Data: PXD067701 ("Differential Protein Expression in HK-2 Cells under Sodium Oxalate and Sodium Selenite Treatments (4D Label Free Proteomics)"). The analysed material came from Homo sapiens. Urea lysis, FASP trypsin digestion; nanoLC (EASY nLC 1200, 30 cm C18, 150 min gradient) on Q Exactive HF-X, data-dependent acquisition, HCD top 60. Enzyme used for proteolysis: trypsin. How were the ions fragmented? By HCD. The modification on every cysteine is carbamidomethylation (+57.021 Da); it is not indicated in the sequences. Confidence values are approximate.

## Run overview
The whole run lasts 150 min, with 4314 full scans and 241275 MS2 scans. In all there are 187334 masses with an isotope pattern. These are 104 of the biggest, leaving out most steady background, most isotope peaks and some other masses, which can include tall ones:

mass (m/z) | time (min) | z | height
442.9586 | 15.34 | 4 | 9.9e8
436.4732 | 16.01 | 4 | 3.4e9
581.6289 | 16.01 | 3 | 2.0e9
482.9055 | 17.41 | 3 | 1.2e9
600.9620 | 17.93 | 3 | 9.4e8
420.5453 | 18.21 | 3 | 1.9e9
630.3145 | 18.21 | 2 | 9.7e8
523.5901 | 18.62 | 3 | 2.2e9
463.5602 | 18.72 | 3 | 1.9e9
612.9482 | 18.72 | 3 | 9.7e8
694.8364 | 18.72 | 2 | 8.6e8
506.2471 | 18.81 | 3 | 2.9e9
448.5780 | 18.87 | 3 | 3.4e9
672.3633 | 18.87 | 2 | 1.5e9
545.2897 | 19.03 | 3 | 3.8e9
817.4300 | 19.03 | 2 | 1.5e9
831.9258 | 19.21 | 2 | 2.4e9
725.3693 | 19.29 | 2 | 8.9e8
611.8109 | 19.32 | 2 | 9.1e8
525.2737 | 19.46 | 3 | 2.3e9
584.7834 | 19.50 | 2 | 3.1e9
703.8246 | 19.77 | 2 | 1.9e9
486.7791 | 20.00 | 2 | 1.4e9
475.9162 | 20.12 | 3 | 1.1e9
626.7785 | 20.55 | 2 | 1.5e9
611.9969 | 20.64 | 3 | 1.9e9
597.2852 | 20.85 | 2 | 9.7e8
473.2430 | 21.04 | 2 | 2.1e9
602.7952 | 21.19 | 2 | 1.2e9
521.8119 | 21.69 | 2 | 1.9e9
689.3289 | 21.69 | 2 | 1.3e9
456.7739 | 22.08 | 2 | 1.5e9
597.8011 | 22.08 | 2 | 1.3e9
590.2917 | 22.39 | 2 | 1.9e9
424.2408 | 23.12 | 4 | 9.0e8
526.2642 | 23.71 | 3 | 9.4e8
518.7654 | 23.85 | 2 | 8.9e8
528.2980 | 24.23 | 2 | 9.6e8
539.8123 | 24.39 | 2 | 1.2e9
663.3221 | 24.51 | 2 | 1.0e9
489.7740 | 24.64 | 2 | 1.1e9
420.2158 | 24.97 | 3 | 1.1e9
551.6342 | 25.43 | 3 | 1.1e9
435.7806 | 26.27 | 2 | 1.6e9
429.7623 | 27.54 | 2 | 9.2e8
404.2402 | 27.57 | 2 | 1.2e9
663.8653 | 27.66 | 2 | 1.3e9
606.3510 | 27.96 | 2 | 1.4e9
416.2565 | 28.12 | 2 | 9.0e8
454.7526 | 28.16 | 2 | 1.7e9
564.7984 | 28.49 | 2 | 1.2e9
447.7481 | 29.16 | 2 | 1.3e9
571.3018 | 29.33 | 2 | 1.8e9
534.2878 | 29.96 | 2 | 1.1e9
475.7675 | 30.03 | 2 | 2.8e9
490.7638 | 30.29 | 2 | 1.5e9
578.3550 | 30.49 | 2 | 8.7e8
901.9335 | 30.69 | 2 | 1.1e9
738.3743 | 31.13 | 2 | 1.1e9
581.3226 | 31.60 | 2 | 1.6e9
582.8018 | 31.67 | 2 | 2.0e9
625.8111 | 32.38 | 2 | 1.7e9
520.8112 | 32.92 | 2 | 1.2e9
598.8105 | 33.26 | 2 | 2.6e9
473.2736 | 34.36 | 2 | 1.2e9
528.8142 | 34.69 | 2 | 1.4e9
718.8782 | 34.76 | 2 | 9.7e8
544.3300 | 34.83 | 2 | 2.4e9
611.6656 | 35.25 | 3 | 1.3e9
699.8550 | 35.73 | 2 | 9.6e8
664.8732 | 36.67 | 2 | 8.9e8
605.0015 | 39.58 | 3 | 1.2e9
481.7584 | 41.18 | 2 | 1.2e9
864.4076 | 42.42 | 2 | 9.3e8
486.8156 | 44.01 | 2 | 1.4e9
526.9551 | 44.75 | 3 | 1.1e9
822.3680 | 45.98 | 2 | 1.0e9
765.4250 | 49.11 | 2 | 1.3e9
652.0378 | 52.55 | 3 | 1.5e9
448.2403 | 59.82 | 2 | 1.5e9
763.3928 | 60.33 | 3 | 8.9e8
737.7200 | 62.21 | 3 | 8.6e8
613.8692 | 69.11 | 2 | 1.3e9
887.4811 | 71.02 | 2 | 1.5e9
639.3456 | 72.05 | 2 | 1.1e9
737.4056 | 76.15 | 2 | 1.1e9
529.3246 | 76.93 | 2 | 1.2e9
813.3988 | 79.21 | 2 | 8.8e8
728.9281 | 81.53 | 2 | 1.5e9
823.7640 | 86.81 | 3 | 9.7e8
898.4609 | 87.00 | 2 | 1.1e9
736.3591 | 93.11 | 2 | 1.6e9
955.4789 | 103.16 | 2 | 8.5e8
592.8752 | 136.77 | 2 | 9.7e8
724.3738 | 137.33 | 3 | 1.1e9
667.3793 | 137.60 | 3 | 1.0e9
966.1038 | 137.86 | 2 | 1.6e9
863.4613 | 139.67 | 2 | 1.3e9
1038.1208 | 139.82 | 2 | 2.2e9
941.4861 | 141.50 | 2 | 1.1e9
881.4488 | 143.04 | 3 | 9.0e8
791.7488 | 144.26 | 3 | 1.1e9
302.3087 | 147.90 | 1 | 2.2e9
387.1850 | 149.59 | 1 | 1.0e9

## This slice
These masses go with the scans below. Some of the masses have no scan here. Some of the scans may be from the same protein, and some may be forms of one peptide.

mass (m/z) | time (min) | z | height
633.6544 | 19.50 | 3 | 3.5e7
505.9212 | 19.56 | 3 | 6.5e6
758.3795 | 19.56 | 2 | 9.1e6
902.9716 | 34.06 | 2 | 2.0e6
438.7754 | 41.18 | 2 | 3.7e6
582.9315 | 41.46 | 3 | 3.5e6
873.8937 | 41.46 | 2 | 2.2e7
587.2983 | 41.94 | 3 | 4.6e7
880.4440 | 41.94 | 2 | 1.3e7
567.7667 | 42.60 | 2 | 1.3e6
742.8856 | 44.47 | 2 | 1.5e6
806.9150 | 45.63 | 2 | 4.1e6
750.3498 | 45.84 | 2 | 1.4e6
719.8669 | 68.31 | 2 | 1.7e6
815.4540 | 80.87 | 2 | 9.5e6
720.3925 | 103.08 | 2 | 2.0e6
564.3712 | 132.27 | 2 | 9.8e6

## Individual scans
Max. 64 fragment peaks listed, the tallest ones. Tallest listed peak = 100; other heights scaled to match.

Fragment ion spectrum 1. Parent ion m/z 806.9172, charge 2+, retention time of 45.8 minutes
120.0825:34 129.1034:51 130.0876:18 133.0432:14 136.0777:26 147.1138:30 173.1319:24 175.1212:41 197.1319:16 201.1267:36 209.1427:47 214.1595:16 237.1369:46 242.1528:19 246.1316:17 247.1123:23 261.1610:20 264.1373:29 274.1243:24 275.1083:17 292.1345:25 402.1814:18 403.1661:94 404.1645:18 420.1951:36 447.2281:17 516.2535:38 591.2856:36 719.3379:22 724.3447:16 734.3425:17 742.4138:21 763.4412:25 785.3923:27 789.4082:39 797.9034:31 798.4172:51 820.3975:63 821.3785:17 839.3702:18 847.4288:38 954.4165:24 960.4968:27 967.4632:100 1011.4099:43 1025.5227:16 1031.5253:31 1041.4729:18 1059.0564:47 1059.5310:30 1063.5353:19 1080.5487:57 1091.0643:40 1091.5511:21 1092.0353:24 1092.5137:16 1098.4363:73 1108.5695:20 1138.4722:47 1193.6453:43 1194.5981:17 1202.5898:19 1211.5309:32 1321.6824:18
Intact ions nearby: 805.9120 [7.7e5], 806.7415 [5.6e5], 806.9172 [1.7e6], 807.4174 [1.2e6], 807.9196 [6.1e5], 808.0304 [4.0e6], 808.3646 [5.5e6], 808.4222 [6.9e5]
Possible peptides: {"QYQLLFTQGSGENK": "99%"}
Labelled peaks: y(1) 147.1138, y(2) 261.1610, y(4) 447.2281, y(6) 591.2856, y(7) 719.3379, y(8) 820.3975, y(9) 967.4632, y(10) 1080.5487, y(11) 1193.6453, y(12) 1321.6824, b(2) 292.1345, b(3) 420.1951, y(1)-18 129.1034, y(1)-17 130.0876, y(10)-17 1063.5353, b(2)-18 274.1243, b(2)-17 275.1083, b(3)-18 402.1814, b(3)-17 403.1661, b(4)-17 516.2535, a(2) 264.1373, prec-18^2+ 797.9034, imm(F) 120.0825, imm(Y) 136.0777

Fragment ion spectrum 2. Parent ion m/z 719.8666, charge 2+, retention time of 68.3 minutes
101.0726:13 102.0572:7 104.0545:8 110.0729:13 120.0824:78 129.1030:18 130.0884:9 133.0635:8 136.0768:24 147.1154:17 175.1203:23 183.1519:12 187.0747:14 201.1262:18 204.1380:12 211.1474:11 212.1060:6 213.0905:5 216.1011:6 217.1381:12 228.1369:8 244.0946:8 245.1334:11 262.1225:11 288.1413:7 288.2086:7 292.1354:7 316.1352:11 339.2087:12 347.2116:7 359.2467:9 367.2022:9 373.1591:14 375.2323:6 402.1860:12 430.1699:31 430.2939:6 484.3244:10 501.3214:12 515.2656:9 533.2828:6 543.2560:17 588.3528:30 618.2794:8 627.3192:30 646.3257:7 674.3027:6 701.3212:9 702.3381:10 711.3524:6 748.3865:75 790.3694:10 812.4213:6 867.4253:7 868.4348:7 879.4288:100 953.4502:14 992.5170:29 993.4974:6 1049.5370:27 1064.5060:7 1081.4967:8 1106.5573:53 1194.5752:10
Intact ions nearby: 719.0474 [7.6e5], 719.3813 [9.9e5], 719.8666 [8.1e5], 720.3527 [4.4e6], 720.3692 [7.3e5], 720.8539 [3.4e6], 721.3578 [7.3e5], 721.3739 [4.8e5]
Possible peptides: {"FPLQYYPYYGK": "99%"}
Labelled peaks: y(1) 147.1154, y(2) 204.1380, y(3) 367.2022, y(5) 627.3192, y(6) 790.3694, y(7) 953.4502, y(8) 1081.4967, y(9) 1194.5752, y(10)^2+ 646.3257, b(2) 245.1334, y(1)-18 129.1030, y(1)-17 130.0884, a(2) 217.1381, prec-17^2+ 711.3524, imm(Q) 101.0726, imm(F) 120.0824, imm(Y) 136.0768

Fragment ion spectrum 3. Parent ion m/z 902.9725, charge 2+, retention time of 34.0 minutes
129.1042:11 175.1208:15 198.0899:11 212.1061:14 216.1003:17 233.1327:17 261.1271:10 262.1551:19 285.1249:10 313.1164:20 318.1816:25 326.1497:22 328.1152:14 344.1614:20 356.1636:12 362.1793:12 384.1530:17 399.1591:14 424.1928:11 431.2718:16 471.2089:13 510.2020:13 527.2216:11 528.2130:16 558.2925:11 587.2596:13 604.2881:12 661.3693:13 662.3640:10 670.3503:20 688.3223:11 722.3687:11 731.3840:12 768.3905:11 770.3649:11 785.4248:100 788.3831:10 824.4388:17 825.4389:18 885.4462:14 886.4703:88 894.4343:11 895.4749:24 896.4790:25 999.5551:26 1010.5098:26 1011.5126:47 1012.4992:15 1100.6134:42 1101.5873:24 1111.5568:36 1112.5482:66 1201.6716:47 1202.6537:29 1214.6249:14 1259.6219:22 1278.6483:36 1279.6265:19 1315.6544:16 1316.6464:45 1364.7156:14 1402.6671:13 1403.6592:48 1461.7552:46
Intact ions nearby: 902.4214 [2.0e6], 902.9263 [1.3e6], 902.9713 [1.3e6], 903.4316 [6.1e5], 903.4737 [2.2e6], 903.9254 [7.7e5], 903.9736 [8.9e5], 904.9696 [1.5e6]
Possible peptides: {"AGTNPYTTITPQEINGK": "90%"}
Labelled peaks: y(3) 318.1816, y(4) 431.2718, y(7) 785.4248, y(8) 886.4703, y(9) 999.5551, y(10) 1100.6134, y(11) 1201.6716, y(12) 1364.7156, y(13) 1461.7552, y(13)^2+ 731.3840, b(4) 344.1614, b(6) 604.2881, y(1)-18 129.1042, y(6)-18 670.3503, y(7)-17 768.3905, y(13)-18^2+ 722.3687, b(3)-18 212.1061, b(4)-18 326.1497, b(5)-17 424.1928, b(6)-17 587.2596, prec-17^2+ 894.4343

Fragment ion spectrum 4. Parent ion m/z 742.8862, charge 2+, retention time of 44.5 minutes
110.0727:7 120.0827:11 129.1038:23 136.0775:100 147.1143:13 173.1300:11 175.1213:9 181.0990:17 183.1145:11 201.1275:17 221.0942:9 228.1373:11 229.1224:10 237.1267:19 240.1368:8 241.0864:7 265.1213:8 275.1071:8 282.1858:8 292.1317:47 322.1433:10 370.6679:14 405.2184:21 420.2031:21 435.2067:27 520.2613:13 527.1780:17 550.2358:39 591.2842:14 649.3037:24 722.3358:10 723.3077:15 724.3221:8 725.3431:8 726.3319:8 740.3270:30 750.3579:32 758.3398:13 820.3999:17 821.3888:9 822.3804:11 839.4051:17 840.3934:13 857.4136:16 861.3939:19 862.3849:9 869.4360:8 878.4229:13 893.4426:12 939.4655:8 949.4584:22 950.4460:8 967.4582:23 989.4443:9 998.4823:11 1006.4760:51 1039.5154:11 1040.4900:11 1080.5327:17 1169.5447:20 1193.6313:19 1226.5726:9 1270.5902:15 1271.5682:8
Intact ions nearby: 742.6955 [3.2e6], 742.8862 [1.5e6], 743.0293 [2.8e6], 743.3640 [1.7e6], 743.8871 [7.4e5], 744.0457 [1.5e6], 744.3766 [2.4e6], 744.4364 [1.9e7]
Compared with scan 1, this peptide measures about 128.06 Da lighter. Recurring here: that scan's y(1), y(6), y(8), y(9), y(10) and y(11). Shifted by that mass: that scan's b(3) to 292.1317 (b(2) here).
Possible peptides: {"YQLLFTQGSGENK": "85%"}
Labelled peaks: y(1) 147.1143, y(6) 591.2842, y(8) 820.3999, y(9) 967.4582, y(10) 1080.5327, y(11) 1193.6313, b(2) 292.1317, b(3) 405.2184, y(1)-18 129.1038, y(9)-18 949.4584, b(2)-17 275.1071, imm(F) 120.0827, imm(Y) 136.0775

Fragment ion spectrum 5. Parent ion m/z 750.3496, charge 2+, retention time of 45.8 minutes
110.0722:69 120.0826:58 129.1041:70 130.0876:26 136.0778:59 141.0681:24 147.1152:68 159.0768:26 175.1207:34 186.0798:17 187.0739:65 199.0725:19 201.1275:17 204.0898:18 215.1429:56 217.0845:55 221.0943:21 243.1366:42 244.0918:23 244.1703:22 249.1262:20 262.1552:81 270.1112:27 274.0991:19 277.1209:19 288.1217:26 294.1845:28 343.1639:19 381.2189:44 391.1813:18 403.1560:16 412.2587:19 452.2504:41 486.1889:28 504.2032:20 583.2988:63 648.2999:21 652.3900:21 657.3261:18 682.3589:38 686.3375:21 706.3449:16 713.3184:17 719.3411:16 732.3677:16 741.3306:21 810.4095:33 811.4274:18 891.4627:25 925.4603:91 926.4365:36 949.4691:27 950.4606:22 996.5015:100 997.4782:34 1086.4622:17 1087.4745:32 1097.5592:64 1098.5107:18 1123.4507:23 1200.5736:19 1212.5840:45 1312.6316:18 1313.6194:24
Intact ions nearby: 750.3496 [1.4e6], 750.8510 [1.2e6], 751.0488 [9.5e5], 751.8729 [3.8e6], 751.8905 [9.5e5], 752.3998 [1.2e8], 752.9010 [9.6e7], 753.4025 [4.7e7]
Possible peptides: {"ADTDTADQVMASFK": "99%"}
Labelled peaks: y(1) 147.1152, y(2) 294.1845, y(3) 381.2189, y(4) 452.2504, y(5) 583.2988, y(6) 682.3589, y(8) 925.4603, y(9) 996.5015, y(10) 1097.5592, y(11) 1212.5840, y(12) 1313.6194, y(12)^2+ 657.3261, b(2) 187.0739, b(3) 288.1217, b(4) 403.1560, b(5) 504.2032, y(1)-18 129.1041, y(1)-17 130.0876, y(12)-18^2+ 648.2999, b(3)-18 270.1112, b(5)-18 486.1889, a(2) 159.0768, prec-18^2+ 741.3306, internal DQV 343.1639, imm(F) 120.0826

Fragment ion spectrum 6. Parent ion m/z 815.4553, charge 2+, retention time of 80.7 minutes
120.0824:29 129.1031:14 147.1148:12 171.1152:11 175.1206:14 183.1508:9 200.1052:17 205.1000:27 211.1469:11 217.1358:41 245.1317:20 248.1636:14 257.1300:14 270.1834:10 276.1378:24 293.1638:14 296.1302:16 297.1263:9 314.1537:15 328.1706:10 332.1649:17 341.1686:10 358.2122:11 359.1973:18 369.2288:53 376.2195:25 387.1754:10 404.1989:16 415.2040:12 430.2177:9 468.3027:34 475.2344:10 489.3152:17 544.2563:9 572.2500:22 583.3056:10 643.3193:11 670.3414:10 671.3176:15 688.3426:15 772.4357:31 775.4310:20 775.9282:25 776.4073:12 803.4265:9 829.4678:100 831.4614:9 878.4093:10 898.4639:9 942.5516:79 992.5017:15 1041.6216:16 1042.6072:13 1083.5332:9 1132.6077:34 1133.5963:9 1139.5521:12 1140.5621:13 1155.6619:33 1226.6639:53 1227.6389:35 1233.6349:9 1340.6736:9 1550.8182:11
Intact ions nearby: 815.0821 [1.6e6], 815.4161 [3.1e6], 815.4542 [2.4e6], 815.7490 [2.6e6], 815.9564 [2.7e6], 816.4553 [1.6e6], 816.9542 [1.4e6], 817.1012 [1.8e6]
Possible peptides: {"FGAQANVIGPWIQTK": "99%"}
Labelled peaks: y(1) 147.1148, y(2) 248.1636, y(3) 376.2195, y(4) 489.3152, y(6) 772.4357, y(7) 829.4678, y(8) 942.5516, y(9) 1041.6216, y(10) 1155.6619, b(2) 205.1000, b(3) 276.1378, b(4) 404.1989, b(5) 475.2344, b(7) 688.3426, y(1)-18 129.1031, y(3)-18 358.2122, y(3)-17 359.1973, b(4)-17 387.1754, b(6)-17 572.2500, b(7)-18 670.3414, b(7)-17 671.3176, internal IG 171.1152, internal AQ 200.1052, internal GAQ 257.1300, internal VIG 270.1834, imm(F) 120.0824

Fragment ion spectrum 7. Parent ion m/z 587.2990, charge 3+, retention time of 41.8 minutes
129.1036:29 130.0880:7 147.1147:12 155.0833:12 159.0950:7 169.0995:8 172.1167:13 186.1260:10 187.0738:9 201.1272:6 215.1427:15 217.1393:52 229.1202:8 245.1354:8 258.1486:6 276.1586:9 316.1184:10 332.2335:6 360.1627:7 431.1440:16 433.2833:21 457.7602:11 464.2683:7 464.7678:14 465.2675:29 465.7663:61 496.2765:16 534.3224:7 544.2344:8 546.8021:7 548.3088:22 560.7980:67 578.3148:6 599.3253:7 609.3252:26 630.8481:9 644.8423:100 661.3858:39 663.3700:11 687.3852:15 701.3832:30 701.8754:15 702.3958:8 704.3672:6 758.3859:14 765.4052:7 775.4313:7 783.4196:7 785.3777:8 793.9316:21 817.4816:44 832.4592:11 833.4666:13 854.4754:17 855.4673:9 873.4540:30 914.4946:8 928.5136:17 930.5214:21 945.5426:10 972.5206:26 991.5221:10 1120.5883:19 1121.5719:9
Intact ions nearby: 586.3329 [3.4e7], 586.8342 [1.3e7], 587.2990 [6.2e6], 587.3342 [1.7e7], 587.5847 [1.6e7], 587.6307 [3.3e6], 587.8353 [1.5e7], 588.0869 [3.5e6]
Possible peptides: {"MLDAEDIVGTARPDEK": "90%"}
Labelled peaks: y(1) 147.1147, y(2) 276.1586, y(8) 873.4540, y(9) 972.5206, b(2) 245.1354, b(3) 360.1627, y(1)-18 129.1036, y(1)-17 130.0880, y(2)-18 258.1486, a(2) 217.1393
Apparently also in the isolation window: RLEAELAAHEPAIQGVLDTGKK (4+, m/z 587.33): y(3) 332.2335, y(4) 433.2833, y(5) 548.3088, b(5) 599.3253, y(9) 945.5426, b(10) 1120.5883

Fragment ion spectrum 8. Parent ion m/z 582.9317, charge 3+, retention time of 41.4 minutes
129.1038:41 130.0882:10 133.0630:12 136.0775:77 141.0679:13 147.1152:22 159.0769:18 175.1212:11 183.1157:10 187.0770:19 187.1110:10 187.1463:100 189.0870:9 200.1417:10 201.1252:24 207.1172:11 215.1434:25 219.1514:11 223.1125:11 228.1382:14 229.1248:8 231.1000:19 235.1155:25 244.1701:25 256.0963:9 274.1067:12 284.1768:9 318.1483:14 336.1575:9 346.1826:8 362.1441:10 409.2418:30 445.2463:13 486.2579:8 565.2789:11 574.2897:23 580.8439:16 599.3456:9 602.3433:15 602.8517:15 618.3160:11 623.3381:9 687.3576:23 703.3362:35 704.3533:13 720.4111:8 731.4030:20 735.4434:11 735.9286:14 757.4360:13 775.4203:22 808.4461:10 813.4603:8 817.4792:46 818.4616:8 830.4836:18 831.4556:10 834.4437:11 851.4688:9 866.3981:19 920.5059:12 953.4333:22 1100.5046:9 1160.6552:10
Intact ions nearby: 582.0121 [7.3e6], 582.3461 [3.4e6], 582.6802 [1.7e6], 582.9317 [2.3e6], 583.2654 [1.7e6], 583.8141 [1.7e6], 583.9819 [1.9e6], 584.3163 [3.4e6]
Possible peptides: {"GEVTEMFSYEESNPK": "99%"}
Labelled peaks: y(1) 147.1152, y(2) 244.1701, y(4) 445.2463, y(5) 574.2897, y(6) 703.3362, y(7) 866.3981, y(8) 953.4333, y(9) 1100.5046, b(2) 187.0770, y(1)-18 129.1038, y(1)-17 130.0882, a(2) 159.0769, internal TEM 362.1441, imm(Y) 136.0775

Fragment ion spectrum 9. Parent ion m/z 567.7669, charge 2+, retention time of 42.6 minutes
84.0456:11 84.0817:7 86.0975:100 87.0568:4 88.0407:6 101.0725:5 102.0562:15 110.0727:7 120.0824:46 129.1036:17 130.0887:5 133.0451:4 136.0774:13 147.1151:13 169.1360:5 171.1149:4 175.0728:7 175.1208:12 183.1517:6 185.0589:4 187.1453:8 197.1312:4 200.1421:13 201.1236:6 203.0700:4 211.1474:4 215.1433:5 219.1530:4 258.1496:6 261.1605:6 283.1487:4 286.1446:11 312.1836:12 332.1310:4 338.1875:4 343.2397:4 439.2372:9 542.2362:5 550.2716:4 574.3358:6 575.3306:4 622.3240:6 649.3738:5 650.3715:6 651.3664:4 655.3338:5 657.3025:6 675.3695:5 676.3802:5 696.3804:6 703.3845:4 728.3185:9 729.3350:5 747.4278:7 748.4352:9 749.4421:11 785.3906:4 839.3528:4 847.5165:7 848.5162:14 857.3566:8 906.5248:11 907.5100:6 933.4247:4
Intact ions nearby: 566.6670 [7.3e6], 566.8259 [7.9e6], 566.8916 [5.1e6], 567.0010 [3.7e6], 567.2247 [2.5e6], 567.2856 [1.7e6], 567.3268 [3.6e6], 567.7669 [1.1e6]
Possible peptides: {"DSFYFVDNK": "85%"}
Labelled peaks: y(1) 147.1151, y(2) 261.1605, y(5) 622.3240, y(6) 785.3906, b(2) 203.0700, y(1)-18 129.1036, y(1)-17 130.0887, b(2)-18 185.0589, b(3)-18 332.1310, a(1) 88.0407, a(2) 175.0728, imm(K-17) 84.0817, imm(N) 87.0568, imm(F) 120.0824, imm(Y) 136.0774

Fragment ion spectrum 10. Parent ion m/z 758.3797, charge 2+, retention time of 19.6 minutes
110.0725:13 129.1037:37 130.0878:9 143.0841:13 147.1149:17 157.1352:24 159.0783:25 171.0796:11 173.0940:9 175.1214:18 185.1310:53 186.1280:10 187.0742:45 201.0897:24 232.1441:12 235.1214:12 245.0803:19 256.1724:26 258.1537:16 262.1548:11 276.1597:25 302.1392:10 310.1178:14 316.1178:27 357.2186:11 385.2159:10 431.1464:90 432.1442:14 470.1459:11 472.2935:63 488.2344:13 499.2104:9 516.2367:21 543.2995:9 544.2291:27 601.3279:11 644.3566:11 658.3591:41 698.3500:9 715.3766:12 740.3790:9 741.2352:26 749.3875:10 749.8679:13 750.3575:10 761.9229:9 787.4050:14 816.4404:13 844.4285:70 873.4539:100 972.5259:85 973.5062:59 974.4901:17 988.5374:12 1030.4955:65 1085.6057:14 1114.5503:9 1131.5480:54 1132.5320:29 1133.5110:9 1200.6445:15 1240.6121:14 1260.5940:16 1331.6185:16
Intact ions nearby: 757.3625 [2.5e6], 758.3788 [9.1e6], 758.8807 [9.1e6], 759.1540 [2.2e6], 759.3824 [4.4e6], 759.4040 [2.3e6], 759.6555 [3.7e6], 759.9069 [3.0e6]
Against scan 7, the neutral mass is about 244.13 Da lighter. Shared peaks include scan 7's y(1), y(2), y(8) and y(9).
Possible peptides: {"DAEDIVGTARPDEK": "99%"}
Labelled peaks: y(1) 147.1149, y(2) 276.1597, y(4) 488.2344, y(5) 644.3566, y(6) 715.3766, y(7) 816.4404, y(8) 873.4539, y(9) 972.5259, y(10) 1085.6057, y(10)^2+ 543.2995, y(11) 1200.6445, b(2) 187.0742, b(3) 316.1178, b(4) 431.1464, b(5) 544.2291, b(12) 1240.6121, y(1)-18 129.1037, y(1)-17 130.0878, y(6)-17 698.3500, a(2) 159.0783, a(5) 516.2367, prec-17^2+ 749.8679, internal DIVG 385.2159

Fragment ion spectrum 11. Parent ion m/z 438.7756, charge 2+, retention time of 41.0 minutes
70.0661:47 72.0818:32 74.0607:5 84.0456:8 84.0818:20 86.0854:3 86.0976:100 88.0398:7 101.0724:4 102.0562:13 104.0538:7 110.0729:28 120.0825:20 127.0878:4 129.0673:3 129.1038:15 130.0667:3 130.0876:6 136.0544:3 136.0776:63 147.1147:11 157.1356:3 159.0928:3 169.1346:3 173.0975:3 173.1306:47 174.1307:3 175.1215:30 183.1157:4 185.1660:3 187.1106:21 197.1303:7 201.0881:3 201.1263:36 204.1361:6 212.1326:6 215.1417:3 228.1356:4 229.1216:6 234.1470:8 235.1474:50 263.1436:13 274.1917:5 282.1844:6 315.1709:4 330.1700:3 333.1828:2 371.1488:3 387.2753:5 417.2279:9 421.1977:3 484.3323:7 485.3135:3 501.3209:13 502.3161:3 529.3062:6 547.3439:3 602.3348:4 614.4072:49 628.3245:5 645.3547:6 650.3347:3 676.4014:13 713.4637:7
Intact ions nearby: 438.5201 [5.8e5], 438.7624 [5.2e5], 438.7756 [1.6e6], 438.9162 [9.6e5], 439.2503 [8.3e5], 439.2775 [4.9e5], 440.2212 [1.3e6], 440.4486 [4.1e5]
Possible peptides: {"YVLNIVR": "99%"}
Labelled peaks: y(1) 175.1215, y(2) 274.1917, y(3) 387.2753, y(4) 501.3209, y(5) 614.4072, b(2) 263.1436, a(2) 235.1474, internal LN 228.1356, imm(V) 72.0818, imm(L/I) 86.0976, imm(Y) 136.0776

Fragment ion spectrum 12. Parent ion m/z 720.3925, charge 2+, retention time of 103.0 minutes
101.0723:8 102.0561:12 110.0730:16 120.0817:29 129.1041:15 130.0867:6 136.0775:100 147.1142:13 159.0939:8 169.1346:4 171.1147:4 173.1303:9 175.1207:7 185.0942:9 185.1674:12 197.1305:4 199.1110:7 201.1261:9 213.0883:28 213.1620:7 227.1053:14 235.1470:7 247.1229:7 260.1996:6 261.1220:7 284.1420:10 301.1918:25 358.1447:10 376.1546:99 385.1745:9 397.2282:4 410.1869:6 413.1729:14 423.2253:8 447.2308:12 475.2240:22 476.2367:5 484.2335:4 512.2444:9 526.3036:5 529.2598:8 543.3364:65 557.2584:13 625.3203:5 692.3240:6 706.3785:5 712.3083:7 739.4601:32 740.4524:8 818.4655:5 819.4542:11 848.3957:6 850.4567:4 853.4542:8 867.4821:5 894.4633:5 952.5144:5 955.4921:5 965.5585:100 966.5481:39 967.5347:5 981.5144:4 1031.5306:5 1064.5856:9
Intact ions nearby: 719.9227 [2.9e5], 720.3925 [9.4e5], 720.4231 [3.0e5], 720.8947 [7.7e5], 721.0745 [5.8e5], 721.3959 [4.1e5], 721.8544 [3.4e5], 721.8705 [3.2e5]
Possible peptides: {"DPYVPEPVPWLK": "99%"}
Labelled peaks: y(1) 147.1142, y(2) 260.1996, y(4) 543.3364, y(6) 739.4601, y(8) 965.5585, b(2) 213.0883, b(3) 376.1546, b(4) 475.2240, y(1)-18 129.1041, y(1)-17 130.0867, y(4)-17 526.3036, b(3)-18 358.1447, a(2) 185.0942, a(4) 447.2308, internal VP-28 169.1346, internal VP 197.1305, internal PE-28 199.1110, internal PE 227.1053, internal PW 284.1420, internal PWL 397.2282, internal VPEP 423.2253, imm(E) 102.0561, imm(Y) 136.0775, imm(W) 159.0939

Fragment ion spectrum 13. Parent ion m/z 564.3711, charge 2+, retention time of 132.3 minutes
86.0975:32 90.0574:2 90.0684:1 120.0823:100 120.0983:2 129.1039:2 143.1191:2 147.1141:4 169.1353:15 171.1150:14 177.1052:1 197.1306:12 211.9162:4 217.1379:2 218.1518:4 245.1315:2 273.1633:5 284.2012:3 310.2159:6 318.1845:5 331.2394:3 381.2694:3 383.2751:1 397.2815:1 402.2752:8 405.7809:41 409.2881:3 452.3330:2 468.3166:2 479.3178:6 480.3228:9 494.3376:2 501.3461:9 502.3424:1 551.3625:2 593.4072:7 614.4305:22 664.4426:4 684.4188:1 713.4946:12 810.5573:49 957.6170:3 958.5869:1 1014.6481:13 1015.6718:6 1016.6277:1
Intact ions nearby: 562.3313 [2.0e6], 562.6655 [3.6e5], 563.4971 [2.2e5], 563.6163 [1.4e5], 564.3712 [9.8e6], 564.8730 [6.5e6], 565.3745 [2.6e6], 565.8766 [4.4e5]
Possible peptides: {"IGFPVLVALAK": "99%"}
Labelled peaks: y(1) 147.1141, y(2) 218.1518, y(3) 331.2394, y(4) 402.2752, y(5) 501.3461, y(6) 614.4305, y(7) 713.4946, y(8) 810.5573, y(8)^2+ 405.7809, y(9) 957.6170, y(9)^2+ 479.3178, y(10) 1014.6481, b(2) 171.1150, b(3) 318.1845, y(1)-18 129.1039, a(2) 143.1191, internal PV-28 169.1353, internal PV 197.1306, internal FP-28 217.1379, internal FP 245.1315, internal LVA 284.2012, internal PVL 310.2159, internal PVLV 409.2881, internal PVLVA 480.3228, internal PVLVAL 593.4072, imm(L/I) 86.0975, imm(F) 120.0823

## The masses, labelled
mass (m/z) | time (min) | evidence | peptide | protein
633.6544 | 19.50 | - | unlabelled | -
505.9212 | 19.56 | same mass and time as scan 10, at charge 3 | DAEDIVGTARPDEK | ACTN1
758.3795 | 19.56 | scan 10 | DAEDIVGTARPDEK | ACTN1
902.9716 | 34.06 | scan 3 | AGTNPYTTITPQEINGK | ACTN1
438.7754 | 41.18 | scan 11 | YVLNIVR | ATP1B1
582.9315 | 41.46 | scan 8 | GEVTEMFSYEESNPK | HM13
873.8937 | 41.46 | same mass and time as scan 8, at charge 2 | GEVTEMFSYEESNPK | HM13
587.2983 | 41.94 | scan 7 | MLDAEDIVGTARPDEK | ACTN1
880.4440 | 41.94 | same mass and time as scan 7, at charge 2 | MLDAEDIVGTARPDEK | ACTN1
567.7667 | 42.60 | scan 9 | DSFYFVDNK | UNC119B
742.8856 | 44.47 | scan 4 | YQLLFTQGSGENK | HM13
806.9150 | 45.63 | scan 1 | QYQLLFTQGSGENK | HM13
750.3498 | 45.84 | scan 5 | ADTDTADQVMASFK | ACTN1
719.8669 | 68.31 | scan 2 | FPLQYYPYYGK | ATP1B1
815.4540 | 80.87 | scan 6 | FGAQANVIGPWIQTK | ACTN1
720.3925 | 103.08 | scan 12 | DPYVPEPVPWLK | TSR1
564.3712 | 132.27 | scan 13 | IGFPVLVALAK | HM13

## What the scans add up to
- Scans 1, 4, 8 and 13: 4 peptides of Signal peptide peptidase (HM13, Q8TCT9). These scans cover residues 137-150 and 327-352 of its 377 residues.
- Scans 2 and 11: 2 peptides of Sodium/potassium-transporting ATPase subunit beta-1 (ATP1B1, P05026). These scans cover residues 101-107 and 238-248 of its 303 residues.
- Scans 3, 5, 6, 7 and 10: 5 peptides of Alpha-actinin-1 (ACTN1, P12814). These scans cover residues 221-236, 587-603, 635-649 and 821-834 of its 892 residues.